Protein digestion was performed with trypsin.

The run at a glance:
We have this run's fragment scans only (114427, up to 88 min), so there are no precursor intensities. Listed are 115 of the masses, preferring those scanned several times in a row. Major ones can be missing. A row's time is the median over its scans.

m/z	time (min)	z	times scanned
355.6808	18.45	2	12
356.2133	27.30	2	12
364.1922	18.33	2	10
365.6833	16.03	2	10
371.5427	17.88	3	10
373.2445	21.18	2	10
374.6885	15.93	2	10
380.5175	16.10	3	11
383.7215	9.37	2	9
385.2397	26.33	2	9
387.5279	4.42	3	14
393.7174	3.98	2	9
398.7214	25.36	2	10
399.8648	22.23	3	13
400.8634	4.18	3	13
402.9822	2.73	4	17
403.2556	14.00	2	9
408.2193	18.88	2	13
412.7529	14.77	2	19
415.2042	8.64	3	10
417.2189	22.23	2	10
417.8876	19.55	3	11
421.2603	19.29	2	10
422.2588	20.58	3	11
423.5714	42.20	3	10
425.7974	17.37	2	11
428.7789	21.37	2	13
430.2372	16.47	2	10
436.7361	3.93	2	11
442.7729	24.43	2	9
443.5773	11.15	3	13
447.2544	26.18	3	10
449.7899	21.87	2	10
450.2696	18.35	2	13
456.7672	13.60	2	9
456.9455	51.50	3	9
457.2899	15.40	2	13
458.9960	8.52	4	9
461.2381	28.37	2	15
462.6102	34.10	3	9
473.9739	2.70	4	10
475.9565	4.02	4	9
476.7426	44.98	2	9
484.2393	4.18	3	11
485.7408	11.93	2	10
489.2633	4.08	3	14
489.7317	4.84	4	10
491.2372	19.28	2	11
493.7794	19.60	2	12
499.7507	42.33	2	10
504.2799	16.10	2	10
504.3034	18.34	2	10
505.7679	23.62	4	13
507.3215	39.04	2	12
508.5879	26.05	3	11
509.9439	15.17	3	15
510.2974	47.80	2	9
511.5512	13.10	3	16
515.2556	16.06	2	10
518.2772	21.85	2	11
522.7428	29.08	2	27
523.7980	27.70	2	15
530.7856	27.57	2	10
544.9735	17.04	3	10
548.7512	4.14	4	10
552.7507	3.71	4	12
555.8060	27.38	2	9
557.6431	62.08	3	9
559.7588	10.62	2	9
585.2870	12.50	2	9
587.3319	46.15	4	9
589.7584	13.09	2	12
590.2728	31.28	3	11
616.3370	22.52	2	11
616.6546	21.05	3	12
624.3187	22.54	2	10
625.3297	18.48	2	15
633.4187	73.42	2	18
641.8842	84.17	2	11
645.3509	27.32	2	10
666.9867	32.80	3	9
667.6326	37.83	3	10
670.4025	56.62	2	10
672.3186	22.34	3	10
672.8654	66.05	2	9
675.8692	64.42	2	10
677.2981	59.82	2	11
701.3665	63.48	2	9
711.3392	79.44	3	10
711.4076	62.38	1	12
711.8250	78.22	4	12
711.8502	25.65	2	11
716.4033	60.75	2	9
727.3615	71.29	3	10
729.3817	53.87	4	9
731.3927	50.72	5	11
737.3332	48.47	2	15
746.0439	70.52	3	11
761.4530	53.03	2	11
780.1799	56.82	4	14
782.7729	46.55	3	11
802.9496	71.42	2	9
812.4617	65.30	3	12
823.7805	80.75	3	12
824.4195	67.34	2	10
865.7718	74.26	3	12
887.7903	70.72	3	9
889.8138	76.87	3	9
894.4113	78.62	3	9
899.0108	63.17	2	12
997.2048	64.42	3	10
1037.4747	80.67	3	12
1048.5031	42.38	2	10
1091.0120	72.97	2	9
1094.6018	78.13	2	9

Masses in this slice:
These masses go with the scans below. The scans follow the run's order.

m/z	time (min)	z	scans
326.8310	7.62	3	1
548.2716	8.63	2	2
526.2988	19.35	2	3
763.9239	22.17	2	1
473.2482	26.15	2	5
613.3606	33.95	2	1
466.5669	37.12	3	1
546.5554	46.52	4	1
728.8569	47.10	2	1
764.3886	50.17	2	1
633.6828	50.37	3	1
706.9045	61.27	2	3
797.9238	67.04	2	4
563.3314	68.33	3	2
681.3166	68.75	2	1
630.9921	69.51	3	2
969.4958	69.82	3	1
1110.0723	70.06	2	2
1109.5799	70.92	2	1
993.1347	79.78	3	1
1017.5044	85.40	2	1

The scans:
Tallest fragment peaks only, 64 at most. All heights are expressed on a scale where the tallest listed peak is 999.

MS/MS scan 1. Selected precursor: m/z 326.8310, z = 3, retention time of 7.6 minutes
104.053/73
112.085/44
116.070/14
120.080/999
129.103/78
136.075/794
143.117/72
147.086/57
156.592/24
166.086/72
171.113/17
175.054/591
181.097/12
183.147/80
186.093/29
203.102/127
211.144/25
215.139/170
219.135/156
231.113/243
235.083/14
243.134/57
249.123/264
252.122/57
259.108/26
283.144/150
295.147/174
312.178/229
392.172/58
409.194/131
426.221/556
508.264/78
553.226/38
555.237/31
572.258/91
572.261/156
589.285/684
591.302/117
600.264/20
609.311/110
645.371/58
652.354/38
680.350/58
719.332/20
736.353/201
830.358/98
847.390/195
Peptide matches:
* LEFYNHR [near certain, 98%]
Interpreted peaks:
m/z 312.18: y2+
m/z 156.59: y2++
m/z 426.22: y3+
m/z 589.29: y4+
m/z 295.15: y4++
m/z 736.35: y5+
m/z 243.13: b2+
m/z 409.19: y3-NH3+
m/z 572.26: y4-NH3+
m/z 719.33: y5-NH3+
m/z 847.39: y6-H2O+
m/z 215.14: a2+
m/z 120.08: immonium F
m/z 136.08: immonium Y

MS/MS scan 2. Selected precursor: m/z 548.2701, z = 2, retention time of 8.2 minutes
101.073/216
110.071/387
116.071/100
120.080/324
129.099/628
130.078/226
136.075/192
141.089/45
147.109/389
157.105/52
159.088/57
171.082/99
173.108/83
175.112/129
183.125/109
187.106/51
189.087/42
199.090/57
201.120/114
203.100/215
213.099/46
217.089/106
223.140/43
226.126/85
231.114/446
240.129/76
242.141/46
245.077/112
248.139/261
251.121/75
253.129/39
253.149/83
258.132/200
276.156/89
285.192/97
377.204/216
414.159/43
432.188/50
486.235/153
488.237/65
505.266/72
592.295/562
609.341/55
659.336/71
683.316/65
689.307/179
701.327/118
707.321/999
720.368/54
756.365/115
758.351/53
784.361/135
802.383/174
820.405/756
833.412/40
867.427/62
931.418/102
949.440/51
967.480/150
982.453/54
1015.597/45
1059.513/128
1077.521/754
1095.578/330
Peptide matches:
* QFLDSQTEK [near certain, 99%]
Interpreted peaks:
m/z 276.16: y2+
m/z 377.20: y3+
m/z 505.27: y4+
m/z 592.30: y5+
m/z 707.32: y6+
m/z 820.41: y7+
m/z 967.48: y8+
m/z 488.24: y4-NH3+
m/z 689.31: y6-H2O+
m/z 486.24: b4-H2O+
m/z 701.33: b6-H2O+
m/z 802.38: b7-H2O+
m/z 931.42: b8-H2O+
m/z 248.14: a2+
m/z 120.08: immonium F

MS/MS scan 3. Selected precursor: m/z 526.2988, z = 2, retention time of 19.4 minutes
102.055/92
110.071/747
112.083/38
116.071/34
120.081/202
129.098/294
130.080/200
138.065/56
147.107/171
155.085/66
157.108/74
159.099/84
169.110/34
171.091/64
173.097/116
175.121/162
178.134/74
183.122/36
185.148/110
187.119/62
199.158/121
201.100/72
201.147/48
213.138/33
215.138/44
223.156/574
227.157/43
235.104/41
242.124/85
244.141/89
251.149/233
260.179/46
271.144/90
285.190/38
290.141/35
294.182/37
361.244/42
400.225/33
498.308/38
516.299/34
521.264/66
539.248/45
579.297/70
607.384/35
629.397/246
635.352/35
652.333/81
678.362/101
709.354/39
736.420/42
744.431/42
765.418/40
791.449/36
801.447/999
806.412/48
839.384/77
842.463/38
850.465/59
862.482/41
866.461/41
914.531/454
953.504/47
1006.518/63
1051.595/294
Peptide matches:
* HIGDLVLER [near certain, 99%]
Interpreted peaks:
m/z 175.12: y1+
m/z 629.40: y5+
m/z 744.43: y6+
m/z 801.45: y7+
m/z 914.53: y8+
m/z 251.15: b2+
m/z 635.35: b6+
m/z 157.11: y1-H2O+
m/z 400.23: y3-NH3+
m/z 498.31: y4-H2O+
m/z 223.16: a2+
m/z 1051.60: parent+
m/z 102.06: immonium E
m/z 110.07: immonium H

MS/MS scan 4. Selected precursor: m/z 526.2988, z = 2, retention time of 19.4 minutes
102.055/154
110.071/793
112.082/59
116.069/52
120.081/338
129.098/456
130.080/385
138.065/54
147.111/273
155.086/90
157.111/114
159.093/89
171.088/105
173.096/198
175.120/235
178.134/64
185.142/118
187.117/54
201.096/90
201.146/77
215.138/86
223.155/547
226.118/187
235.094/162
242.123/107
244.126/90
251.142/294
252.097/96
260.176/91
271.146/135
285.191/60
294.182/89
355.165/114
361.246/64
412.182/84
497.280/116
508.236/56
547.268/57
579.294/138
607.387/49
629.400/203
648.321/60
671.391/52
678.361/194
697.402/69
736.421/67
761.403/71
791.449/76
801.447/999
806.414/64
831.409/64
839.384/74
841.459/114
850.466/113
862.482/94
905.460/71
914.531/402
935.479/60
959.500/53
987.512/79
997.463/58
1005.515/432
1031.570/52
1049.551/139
The same precursor as scan 3 and at about the same time. The peaks in common include that scan's y1+, y5+, y7+ and y8+.
Peptide matches:
* HIGDLVLER [near certain, 98%]
Interpreted peaks:
m/z 175.12: y1+
m/z 629.40: y5+
m/z 801.45: y7+
m/z 914.53: y8+
m/z 223.16: a2+
m/z 102.06: immonium E
m/z 110.07: immonium H

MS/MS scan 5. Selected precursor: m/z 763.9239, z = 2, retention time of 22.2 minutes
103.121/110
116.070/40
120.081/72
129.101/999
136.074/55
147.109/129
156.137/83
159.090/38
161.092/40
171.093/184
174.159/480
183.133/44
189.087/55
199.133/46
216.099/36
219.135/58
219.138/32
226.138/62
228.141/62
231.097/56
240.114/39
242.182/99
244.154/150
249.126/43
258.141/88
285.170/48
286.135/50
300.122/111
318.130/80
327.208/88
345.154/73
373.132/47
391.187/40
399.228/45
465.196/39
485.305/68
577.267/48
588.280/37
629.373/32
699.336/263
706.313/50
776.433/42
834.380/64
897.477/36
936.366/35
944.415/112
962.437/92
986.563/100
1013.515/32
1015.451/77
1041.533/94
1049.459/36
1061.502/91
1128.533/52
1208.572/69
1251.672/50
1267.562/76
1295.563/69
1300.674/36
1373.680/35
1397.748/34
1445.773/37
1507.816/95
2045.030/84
Peptide matches:
* KPAENPIFGSPLQK isolated at M+1 [very likely, 90%]
Interpreted peaks:
m/z 485.31: y4+
m/z 629.37: y6+
m/z 776.43: y7+
m/z 986.56: y9+
m/z 1300.67: y12+
m/z 1397.75: y13+
m/z 897.48: b8+
m/z 1041.53: b10+
m/z 1251.67: b12+
m/z 129.10: y1-H2O+
m/z 258.14: y2-NH3+
m/z 120.08: immonium F

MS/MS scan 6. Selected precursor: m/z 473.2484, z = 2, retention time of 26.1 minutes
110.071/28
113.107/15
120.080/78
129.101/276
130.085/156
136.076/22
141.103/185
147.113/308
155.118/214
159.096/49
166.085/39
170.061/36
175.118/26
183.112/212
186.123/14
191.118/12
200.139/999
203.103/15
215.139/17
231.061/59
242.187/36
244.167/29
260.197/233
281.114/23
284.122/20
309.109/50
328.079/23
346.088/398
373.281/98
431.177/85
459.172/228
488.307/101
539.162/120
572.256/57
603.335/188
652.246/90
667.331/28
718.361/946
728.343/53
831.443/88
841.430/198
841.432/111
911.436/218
Peptide matches:
* NIDDDLLK [near certain, 99%]
Interpreted peaks:
m/z 147.11: y1+
m/z 260.20: y2+
m/z 373.28: y3+
m/z 488.31: y4+
m/z 603.34: y5+
m/z 718.36: y6+
m/z 831.44: y7+
m/z 129.10: y1-H2O+
m/z 130.09: y1-NH3+
m/z 242.19: y2-H2O+
m/z 200.14: a2+
m/z 231.06: int DD
m/z 346.09: int DDD
m/z 459.17: int IDDD

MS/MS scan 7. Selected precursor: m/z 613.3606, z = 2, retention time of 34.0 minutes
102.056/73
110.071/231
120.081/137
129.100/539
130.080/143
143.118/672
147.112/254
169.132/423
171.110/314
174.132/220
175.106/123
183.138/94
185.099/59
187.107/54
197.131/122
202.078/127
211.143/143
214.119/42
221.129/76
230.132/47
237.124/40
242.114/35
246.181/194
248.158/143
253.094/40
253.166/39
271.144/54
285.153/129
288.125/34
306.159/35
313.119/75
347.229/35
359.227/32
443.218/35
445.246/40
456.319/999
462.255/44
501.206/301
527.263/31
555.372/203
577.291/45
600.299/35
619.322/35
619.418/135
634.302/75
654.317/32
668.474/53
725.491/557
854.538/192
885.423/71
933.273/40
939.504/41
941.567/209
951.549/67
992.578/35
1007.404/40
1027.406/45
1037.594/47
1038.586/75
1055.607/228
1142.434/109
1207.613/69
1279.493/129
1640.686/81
Peptide matches:
* AVNSEGLVPIVK [near certain, 99%]
Interpreted peaks:
m/z 147.11: y1+
m/z 246.18: y2+
m/z 456.32: y4+
m/z 668.47: y6+
m/z 725.49: y7+
m/z 854.54: y8+
m/z 941.57: y9+
m/z 1055.61: y10+
m/z 171.11: b2+
m/z 285.15: b3+
m/z 1037.59: y10-H2O+
m/z 1038.59: y10-NH3+
m/z 654.32: b7-NH3+
m/z 143.12: a2+
m/z 211.14: int PI
m/z 214.12: int VN
m/z 102.06: immonium E

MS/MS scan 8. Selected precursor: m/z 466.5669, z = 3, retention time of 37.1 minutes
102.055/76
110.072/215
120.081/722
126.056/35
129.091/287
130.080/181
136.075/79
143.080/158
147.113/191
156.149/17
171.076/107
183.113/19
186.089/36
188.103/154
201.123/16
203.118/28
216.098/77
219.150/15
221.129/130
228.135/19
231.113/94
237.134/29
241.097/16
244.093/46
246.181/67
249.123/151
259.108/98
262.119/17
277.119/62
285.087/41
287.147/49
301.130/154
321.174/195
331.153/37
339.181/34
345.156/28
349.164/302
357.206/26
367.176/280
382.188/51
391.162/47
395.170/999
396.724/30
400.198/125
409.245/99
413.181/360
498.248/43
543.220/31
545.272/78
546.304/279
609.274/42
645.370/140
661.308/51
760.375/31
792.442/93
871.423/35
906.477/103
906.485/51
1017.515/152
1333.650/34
Peptide matches:
* NTFENFVHYVK [near certain, 99%]
Interpreted peaks:
m/z 147.11: y1+
m/z 246.18: y2+
m/z 409.25: y3+
m/z 546.30: y4+
m/z 645.37: y5+
m/z 792.44: y6+
m/z 396.72: y6++
m/z 906.49: y7+
m/z 216.10: b2+
m/z 1017.52: y8-H2O+
m/z 345.16: b3-H2O+
m/z 188.10: a2+
m/z 391.16: int FEN
m/z 400.20: int VHY
m/z 498.25: int NFVH
m/z 102.06: immonium E
m/z 110.07: immonium H
m/z 120.08: immonium F
m/z 136.08: immonium Y

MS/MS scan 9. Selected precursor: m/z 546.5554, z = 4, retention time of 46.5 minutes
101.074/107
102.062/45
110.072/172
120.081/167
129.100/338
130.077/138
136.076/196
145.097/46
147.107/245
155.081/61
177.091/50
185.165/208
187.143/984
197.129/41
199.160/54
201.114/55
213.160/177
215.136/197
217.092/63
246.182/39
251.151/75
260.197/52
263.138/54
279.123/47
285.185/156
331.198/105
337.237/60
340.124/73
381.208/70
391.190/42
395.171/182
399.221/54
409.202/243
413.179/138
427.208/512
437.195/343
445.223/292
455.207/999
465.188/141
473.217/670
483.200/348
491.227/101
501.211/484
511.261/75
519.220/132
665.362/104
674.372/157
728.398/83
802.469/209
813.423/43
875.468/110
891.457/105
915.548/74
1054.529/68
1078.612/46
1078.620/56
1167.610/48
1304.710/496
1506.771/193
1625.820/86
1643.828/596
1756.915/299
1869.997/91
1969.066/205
Peptide matches:
* TLVILHSDPEYLKDVEALK [near certain, 99%]
Interpreted peaks:
m/z 260.20: y2+
m/z 674.37: y6+
m/z 802.47: y7+
m/z 915.55: y8+
m/z 1078.61: y9+
m/z 1304.71: y11+
m/z 1506.77: y13+
m/z 1643.83: y14+
m/z 1756.92: y15+
m/z 1870.00: y16+
m/z 1969.07: y17+
m/z 215.14: b2+
m/z 1625.82: y14-H2O+
m/z 197.13: b2-H2O+
m/z 187.14: a2+
m/z 340.12: int HSD
m/z 110.07: immonium H
m/z 136.08: immonium Y

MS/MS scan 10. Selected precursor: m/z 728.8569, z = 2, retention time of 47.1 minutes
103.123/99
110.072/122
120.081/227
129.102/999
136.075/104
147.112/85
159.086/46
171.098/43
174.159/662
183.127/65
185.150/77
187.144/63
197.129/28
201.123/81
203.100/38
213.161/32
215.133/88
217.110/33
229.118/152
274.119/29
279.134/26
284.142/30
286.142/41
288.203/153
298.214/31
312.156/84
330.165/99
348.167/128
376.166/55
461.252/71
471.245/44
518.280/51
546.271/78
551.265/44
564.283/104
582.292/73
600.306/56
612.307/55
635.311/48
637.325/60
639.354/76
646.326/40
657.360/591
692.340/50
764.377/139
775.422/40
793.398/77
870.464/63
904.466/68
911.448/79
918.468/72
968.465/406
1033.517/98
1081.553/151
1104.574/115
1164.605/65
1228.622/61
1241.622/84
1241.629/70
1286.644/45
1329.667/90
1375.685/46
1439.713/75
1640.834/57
Peptide matches:
* GGGGFLGFSNTLDSK [very likely, 90%]
Interpreted peaks:
m/z 147.11: y1+
m/z 764.38: y7+
m/z 911.45: y8+
m/z 968.47: y9+
m/z 1081.55: y10+
m/z 1228.62: y11+
m/z 376.17: b5+
m/z 546.27: b7+
m/z 129.10: y1-H2O+
m/z 348.17: a5+
m/z 120.08: immonium F

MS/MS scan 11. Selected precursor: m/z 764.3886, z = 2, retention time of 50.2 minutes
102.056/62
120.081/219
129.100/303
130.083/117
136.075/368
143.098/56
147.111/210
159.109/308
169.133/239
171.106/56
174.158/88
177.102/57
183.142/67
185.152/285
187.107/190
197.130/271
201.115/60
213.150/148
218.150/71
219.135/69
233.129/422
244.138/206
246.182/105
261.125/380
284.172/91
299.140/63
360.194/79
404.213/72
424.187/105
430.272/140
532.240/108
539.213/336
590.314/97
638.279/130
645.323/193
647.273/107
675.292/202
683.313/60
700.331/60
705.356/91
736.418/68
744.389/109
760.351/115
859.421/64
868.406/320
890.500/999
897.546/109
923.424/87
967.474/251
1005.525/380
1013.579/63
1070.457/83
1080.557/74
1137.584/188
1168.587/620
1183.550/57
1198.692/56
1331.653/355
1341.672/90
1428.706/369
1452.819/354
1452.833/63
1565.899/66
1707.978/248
Peptide matches:
* VPYYDPSFEALVK [near certain, 99%]
Interpreted peaks:
m/z 147.11: y1+
m/z 246.18: y2+
m/z 890.50: y8+
m/z 1005.53: y9+
m/z 1168.59: y10+
m/z 1331.65: y11+
m/z 1428.71: y12+
m/z 197.13: b2+
m/z 360.19: b3+
m/z 638.28: b5+
m/z 169.13: a2+
m/z 424.19: int PYY
m/z 532.24: int PSFEA
m/z 539.21: int PYYD
m/z 645.32: int PSFEAL
m/z 102.06: immonium E
m/z 120.08: immonium F
m/z 136.08: immonium Y

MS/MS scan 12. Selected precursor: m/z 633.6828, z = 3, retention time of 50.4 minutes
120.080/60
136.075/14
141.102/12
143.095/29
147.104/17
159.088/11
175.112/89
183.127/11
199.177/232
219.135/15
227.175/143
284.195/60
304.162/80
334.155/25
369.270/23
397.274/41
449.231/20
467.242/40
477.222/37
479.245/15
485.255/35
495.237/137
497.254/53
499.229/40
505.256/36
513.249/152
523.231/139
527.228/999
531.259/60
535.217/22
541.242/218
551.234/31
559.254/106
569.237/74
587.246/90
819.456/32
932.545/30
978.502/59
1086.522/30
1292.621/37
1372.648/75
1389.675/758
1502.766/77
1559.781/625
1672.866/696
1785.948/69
Peptide matches:
* LLIGLPAQDELRFEER [near certain, 99%]
Interpreted peaks:
m/z 304.16: y2+
m/z 978.50: y7+
m/z 1292.62: y10+
m/z 1389.68: y11+
m/z 1502.77: y12+
m/z 1559.78: y13+
m/z 1672.87: y14+
m/z 1785.95: y15+
m/z 227.18: b2+
m/z 1372.65: y11-NH3+
m/z 199.18: a2+
m/z 284.20: int LIG
m/z 120.08: immonium F

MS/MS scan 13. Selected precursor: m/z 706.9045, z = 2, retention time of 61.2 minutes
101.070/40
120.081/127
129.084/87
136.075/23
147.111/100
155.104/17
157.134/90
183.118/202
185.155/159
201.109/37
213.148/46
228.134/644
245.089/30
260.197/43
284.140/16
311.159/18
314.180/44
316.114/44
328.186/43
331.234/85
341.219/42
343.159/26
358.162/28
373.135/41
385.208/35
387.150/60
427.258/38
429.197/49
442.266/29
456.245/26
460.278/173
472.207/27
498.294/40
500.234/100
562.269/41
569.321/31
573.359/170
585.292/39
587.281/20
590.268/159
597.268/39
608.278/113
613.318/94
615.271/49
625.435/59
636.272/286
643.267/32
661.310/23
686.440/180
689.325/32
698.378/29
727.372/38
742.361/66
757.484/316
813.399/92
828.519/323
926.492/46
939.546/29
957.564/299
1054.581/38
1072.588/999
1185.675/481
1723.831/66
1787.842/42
Peptide matches:
* GAVIDEAALIEALK [near certain, 99%]
Interpreted peaks:
m/z 147.11: y1+
m/z 260.20: y2+
m/z 331.23: y3+
m/z 460.28: y4+
m/z 573.36: y5+
m/z 686.44: y6+
m/z 757.48: y7+
m/z 828.52: y8+
m/z 957.56: y9+
m/z 1072.59: y10+
m/z 1185.68: y11+
m/z 228.13: b3+
m/z 341.22: b4+
m/z 456.25: b5+
m/z 585.29: b6+
m/z 442.27: y4-H2O+
m/z 939.55: y9-H2O+
m/z 1054.58: y10-H2O+
m/z 101.07: a2+
m/z 316.11: int DEA
m/z 328.19: int VID
m/z 358.16: int IDE
m/z 385.21: int EAAL
m/z 387.15: int DEAA
m/z 427.26: int ALIE
m/z 429.20: int IDEA

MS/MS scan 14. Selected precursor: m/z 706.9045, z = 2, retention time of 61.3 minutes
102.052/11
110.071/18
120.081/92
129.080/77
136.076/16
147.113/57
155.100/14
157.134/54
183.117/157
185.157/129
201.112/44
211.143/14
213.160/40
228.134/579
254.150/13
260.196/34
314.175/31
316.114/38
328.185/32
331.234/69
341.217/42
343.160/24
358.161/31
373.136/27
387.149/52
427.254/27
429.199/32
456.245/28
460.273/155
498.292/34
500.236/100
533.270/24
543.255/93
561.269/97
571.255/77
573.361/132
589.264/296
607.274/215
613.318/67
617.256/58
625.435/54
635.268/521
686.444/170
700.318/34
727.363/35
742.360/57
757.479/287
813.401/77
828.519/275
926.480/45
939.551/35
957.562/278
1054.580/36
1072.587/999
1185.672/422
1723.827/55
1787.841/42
Same precursor as scan 13 and at about the same time. Recurring here: that scan's y4+, y5+, y6+, y7+, y8+, y9+, y10+ and y11+.
Peptide matches:
* GAVIDEAALIEALK [near certain, 99%]
Interpreted peaks:
m/z 147.11: y1+
m/z 260.20: y2+
m/z 331.23: y3+
m/z 460.27: y4+
m/z 573.36: y5+
m/z 686.44: y6+
m/z 757.48: y7+
m/z 828.52: y8+
m/z 957.56: y9+
m/z 1072.59: y10+
m/z 1185.67: y11+
m/z 228.13: b3+
m/z 341.22: b4+
m/z 456.25: b5+
m/z 727.36: b8+
m/z 939.55: y9-H2O+
m/z 1054.58: y10-H2O+
m/z 213.16: int VI
m/z 316.11: int DEA
m/z 328.19: int VID
m/z 358.16: int IDE
m/z 387.15: int DEAA
m/z 427.25: int ALIE
m/z 429.20: int IDEA

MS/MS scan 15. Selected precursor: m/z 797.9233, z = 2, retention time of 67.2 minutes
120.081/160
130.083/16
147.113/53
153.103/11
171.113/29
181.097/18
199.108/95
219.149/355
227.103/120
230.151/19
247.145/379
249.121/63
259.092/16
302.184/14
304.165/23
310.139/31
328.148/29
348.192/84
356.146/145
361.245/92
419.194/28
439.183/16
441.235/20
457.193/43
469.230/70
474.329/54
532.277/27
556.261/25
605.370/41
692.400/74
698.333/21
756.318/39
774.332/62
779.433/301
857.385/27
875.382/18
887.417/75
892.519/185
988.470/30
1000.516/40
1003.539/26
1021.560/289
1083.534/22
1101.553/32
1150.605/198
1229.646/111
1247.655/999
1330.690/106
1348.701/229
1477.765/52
Peptide matches:
* VFTPEEISSMILTK [near certain, 99%]
Interpreted peaks:
m/z 147.11: y1+
m/z 361.25: y3+
m/z 474.33: y4+
m/z 605.37: y5+
m/z 692.40: y6+
m/z 779.43: y7+
m/z 892.52: y8+
m/z 1021.56: y9+
m/z 1150.61: y10+
m/z 1247.66: y11+
m/z 1348.70: y12+
m/z 247.15: b2+
m/z 348.19: b3+
m/z 230.15: y2-H2O+
m/z 1229.65: y11-H2O+
m/z 1330.69: y12-H2O+
m/z 1477.77: y13-H2O+
m/z 219.15: a2+
m/z 171.11: int TP-CO
m/z 181.10: int TP-H2O
m/z 199.11: int TP
m/z 227.10: int PE
m/z 259.09: int EE
m/z 310.14: int TPE-H2O
m/z 328.15: int TPE
m/z 356.15: int PEE
m/z 419.19: int ISSM
m/z 457.19: int TPEE
m/z 469.23: int PEEI
m/z 556.26: int PEEIS
m/z 120.08: immonium F

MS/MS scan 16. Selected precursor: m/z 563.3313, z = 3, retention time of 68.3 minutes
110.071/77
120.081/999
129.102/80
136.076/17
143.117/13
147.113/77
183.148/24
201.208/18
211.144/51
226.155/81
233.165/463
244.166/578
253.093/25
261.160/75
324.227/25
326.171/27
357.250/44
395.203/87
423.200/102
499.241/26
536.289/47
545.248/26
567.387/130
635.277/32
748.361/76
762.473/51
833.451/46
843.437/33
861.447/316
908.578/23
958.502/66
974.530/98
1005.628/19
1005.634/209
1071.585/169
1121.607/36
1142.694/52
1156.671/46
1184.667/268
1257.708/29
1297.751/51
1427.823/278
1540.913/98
Peptide matches:
* FLGLDHPDLIPLLPK [near certain, 99%]
Interpreted peaks:
m/z 147.11: y1+
m/z 244.17: y2+
m/z 357.25: y3+
m/z 567.39: y5+
m/z 908.58: y8+
m/z 1005.63: y9+
m/z 1142.69: y10+
m/z 1427.82: y13+
m/z 1540.91: y14+
m/z 261.16: b2+
m/z 1121.61: b10+
m/z 129.10: y1-H2O+
m/z 226.16: y2-H2O+
m/z 233.17: a2+
m/z 183.15: int IP-CO
m/z 211.14: int IP
m/z 253.09: int DH
m/z 324.23: int LIP
m/z 326.17: int PDL
m/z 423.20: int GLDH
m/z 110.07: immonium H
m/z 120.08: immonium F

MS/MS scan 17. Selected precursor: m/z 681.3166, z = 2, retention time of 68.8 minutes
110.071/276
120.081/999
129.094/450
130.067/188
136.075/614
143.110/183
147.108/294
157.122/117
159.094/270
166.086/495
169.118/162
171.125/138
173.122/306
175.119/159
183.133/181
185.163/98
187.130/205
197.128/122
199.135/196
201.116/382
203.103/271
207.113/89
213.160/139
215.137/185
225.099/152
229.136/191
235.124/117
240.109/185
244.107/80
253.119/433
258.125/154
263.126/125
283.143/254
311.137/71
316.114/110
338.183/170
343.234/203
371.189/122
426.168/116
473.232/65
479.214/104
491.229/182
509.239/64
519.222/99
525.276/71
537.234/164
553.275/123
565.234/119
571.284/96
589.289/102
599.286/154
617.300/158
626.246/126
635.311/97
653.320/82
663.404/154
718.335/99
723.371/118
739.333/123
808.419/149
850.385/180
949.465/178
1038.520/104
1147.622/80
Peptide matches:
* FYDAELEQLSF [very likely, 85%]
Interpreted peaks:
m/z 166.09: y1+
m/z 253.12: y2+
m/z 311.14: b2+
m/z 426.17: b3+
m/z 626.25: b5+
m/z 739.33: b6+
m/z 283.14: a2+
m/z 316.11: int DAE
m/z 120.08: immonium F
m/z 136.08: immonium Y

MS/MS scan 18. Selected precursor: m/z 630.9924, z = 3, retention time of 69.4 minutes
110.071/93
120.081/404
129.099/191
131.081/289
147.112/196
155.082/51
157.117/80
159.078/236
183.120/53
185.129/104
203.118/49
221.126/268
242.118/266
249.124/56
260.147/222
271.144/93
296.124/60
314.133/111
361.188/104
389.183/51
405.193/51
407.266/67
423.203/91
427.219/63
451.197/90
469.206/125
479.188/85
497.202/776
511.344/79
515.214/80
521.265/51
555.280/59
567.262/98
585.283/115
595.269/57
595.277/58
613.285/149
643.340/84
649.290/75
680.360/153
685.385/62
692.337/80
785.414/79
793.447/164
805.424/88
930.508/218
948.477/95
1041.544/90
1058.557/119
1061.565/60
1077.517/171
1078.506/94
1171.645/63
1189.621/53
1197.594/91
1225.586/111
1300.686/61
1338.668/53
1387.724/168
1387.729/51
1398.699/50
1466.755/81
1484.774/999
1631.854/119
Peptide matches:
* SATFPSEIQHLASDFLK [near certain, 99%]
Interpreted peaks:
m/z 147.11: y1+
m/z 407.27: y3+
m/z 680.36: y6+
m/z 793.45: y7+
m/z 930.51: y8+
m/z 1058.56: y9+
m/z 1171.65: y10+
m/z 1300.69: y11+
m/z 1387.72: y12+
m/z 1484.77: y13+
m/z 1631.85: y14+
m/z 159.08: b2+
m/z 1041.54: y9-NH3+
m/z 521.27: y9-NH3++
m/z 1466.76: y13-H2O+
m/z 242.12: b3-H2O+
m/z 389.18: b4-H2O+
m/z 131.08: a2+
m/z 185.13: int LA
m/z 249.12: int TF
m/z 296.12: int PSE-H2O
m/z 314.13: int PSE
m/z 427.22: int PSEI
m/z 555.28: int PSEIQ
m/z 692.34: int PSEIQH
m/z 110.07: immonium H
m/z 120.08: immonium F

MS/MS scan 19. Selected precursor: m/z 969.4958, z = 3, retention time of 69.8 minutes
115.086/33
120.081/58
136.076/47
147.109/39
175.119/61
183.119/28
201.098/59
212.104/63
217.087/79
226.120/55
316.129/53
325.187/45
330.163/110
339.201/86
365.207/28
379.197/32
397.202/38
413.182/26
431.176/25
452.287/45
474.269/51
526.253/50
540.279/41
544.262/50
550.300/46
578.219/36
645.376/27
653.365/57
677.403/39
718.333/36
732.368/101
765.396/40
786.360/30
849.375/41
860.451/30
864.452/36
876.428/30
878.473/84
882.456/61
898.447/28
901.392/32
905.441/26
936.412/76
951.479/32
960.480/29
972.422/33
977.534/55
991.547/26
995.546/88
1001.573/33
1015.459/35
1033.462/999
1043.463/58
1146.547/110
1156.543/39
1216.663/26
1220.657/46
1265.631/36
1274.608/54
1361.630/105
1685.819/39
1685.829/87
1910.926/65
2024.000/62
Peptide matches:
* EAITEPLQLPQPNLSQIPSMEDAIDR isolated at M+1 [near certain, 99%]
Interpreted peaks:
m/z 175.12: y1+
m/z 474.27: y4+
m/z 718.33: y6+
m/z 849.38: y7+
m/z 936.41: y8+
m/z 1033.46: y9+
m/z 1146.55: y10+
m/z 1274.61: y11+
m/z 1361.63: y12+
m/z 1685.82: y15+
m/z 1910.93: y17+
m/z 2024.00: y18+
m/z 544.26: b5+
m/z 882.46: b8+
m/z 995.55: b9+
m/z 1220.66: b11+
m/z 1015.46: y9-H2O+
m/z 898.45: y16-H2O++
m/z 397.20: b4-H2O+
m/z 526.25: b5-H2O+
m/z 864.45: b8-H2O+
m/z 977.53: b9-H2O+
m/z 212.10: int PN
m/z 226.12: int PQ
m/z 325.19: int PNL
m/z 339.20: int PLQ
m/z 452.29: int PLQL
m/z 540.28: int PNLSQ
m/z 550.30: int PQPNL
m/z 653.37: int PNLSQI
m/z 677.40: int PLQLPQ

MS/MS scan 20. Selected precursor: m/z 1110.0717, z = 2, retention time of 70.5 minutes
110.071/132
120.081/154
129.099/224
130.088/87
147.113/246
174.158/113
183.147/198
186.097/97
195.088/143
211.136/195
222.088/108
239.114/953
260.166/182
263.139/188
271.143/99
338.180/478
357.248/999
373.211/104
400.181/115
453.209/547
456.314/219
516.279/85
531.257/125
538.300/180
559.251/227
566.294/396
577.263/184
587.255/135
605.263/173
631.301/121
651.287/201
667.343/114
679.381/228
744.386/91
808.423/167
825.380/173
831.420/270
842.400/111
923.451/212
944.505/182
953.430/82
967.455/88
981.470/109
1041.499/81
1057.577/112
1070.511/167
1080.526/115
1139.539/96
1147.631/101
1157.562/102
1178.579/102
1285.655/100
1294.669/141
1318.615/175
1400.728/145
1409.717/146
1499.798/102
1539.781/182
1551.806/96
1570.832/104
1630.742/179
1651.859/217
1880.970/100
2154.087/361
Peptide matches:
* THVDILEDFSFENTIVPLK isolated at M+2 [near certain, 98%]
Interpreted peaks:
m/z 147.11: y1+
m/z 357.25: y3+
m/z 456.31: y4+
m/z 1147.63: y10+
m/z 1409.72: y12+
m/z 1651.86: y14+
m/z 239.11: b2+
m/z 338.18: b3+
m/z 453.21: b4+
m/z 566.29: b5+
m/z 679.38: b6+
m/z 808.42: b7+
m/z 923.45: b8+
m/z 1070.51: b9+
m/z 1157.56: b10+
m/z 130.09: y1-NH3+
m/z 1139.54: b10-H2O+
m/z 1630.74: b14-H2O+
m/z 538.30: a5+
m/z 110.07: immonium H
m/z 120.08: immonium F

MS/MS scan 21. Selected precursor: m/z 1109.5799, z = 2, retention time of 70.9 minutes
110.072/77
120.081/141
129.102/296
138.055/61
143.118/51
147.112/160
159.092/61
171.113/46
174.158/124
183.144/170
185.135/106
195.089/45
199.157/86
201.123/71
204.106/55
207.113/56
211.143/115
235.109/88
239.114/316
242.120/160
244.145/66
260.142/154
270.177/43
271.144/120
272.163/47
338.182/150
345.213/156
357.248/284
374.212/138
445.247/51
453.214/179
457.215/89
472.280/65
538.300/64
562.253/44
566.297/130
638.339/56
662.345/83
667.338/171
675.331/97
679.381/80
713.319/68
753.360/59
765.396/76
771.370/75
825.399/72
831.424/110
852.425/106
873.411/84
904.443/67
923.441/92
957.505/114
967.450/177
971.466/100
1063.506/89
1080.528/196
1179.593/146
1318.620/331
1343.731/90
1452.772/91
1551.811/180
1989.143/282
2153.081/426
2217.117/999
Peptide matches:
* THVDILEDFSFENTIVPLK isolated at M+1 [very likely, 90%]
Interpreted peaks:
m/z 147.11: y1+
m/z 357.25: y3+
m/z 239.11: b2+
m/z 338.18: b3+
m/z 453.21: b4+
m/z 566.30: b5+
m/z 679.38: b6+
m/z 923.44: b8+
m/z 129.10: y1-H2O+
m/z 538.30: a5+
m/z 110.07: immonium H
m/z 120.08: immonium F

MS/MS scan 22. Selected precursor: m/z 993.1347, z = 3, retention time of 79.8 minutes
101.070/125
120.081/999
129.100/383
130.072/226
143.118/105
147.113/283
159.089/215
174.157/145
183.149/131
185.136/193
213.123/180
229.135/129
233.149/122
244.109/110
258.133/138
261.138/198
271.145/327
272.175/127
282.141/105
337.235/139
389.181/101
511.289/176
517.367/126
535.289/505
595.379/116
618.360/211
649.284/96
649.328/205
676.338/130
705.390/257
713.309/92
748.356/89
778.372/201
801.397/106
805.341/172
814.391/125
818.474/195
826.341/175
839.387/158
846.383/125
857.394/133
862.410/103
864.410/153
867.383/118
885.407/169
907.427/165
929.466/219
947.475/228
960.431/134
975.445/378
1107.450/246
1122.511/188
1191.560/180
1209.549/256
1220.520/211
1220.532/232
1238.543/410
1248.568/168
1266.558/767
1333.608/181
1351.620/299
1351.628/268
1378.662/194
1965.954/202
Peptide matches:
* QFSGFDGSPDSLLFVLGSTNEENPYQK isolated at M+1 [very likely, 90%]
Interpreted peaks:
m/z 147.11: y1+
m/z 535.29: y4+
m/z 649.33: y5+
m/z 778.37: y6+
m/z 907.43: y7+
m/z 1122.51: y9+
m/z 1209.55: y10+
m/z 1266.56: y11+
m/z 826.34: b8+
m/z 1238.54: b12+
m/z 1351.62: b13+
m/z 1248.57: y11-H2O+
m/z 1107.45: b11-H2O+
m/z 1220.52: b12-H2O+
m/z 1333.61: b13-H2O+
m/z 101.07: a1+
m/z 389.18: int PYQ
m/z 120.08: immonium F

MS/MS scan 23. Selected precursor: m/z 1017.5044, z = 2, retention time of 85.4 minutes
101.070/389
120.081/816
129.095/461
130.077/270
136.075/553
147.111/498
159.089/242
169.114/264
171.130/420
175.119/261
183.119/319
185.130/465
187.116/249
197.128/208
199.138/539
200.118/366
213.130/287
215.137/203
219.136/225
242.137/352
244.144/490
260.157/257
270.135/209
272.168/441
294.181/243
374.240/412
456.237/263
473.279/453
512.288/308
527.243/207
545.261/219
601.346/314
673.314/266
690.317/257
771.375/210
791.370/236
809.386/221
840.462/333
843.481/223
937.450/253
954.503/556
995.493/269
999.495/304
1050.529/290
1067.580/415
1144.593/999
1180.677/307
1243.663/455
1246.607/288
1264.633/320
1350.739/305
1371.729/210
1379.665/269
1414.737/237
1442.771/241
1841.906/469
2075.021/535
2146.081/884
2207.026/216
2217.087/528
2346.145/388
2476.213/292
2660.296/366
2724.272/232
Peptide matches:
* NATGEFSM[Oxidation]LLNSLQFAFK [very likely, 90%]
Interpreted peaks:
m/z 147.11: y1+
m/z 294.18: y2+
m/z 512.29: y4+
m/z 840.46: y7+
m/z 954.50: y8+
m/z 1067.58: y9+
m/z 1180.68: y10+
m/z 1414.74: y12+
m/z 1350.74: y12-CH4SO+
m/z 101.07: immonium Q
m/z 120.08: immonium F

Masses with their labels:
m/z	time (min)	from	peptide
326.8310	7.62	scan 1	LEFYNHR
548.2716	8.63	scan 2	QFLDSQTEK
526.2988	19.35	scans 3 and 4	HIGDLVLER
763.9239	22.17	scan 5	KPAENPIFGSPLQK isolated at M+1
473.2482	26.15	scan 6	NIDDDLLK
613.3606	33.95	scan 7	AVNSEGLVPIVK
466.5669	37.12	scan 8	NTFENFVHYVK
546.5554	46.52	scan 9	TLVILHSDPEYLKDVEALK
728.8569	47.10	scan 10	GGGGFLGFSNTLDSK
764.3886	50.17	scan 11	VPYYDPSFEALVK
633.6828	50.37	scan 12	LLIGLPAQDELRFEER
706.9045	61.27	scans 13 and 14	GAVIDEAALIEALK
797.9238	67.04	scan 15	VFTPEEISSMILTK
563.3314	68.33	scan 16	FLGLDHPDLIPLLPK
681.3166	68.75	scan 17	FYDAELEQLSF
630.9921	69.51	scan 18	SATFPSEIQHLASDFLK
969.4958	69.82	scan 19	EAITEPLQLPQPNLSQIPSMEDAIDR isolated at M+1
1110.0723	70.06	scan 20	THVDILEDFSFENTIVPLK isolated at M+2
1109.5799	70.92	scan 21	THVDILEDFSFENTIVPLK isolated at M+1
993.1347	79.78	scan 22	QFSGFDGSPDSLLFVLGSTNEENPYQK isolated at M+1
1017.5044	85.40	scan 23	NATGEFSM[Oxidation]LLNSLQFAFK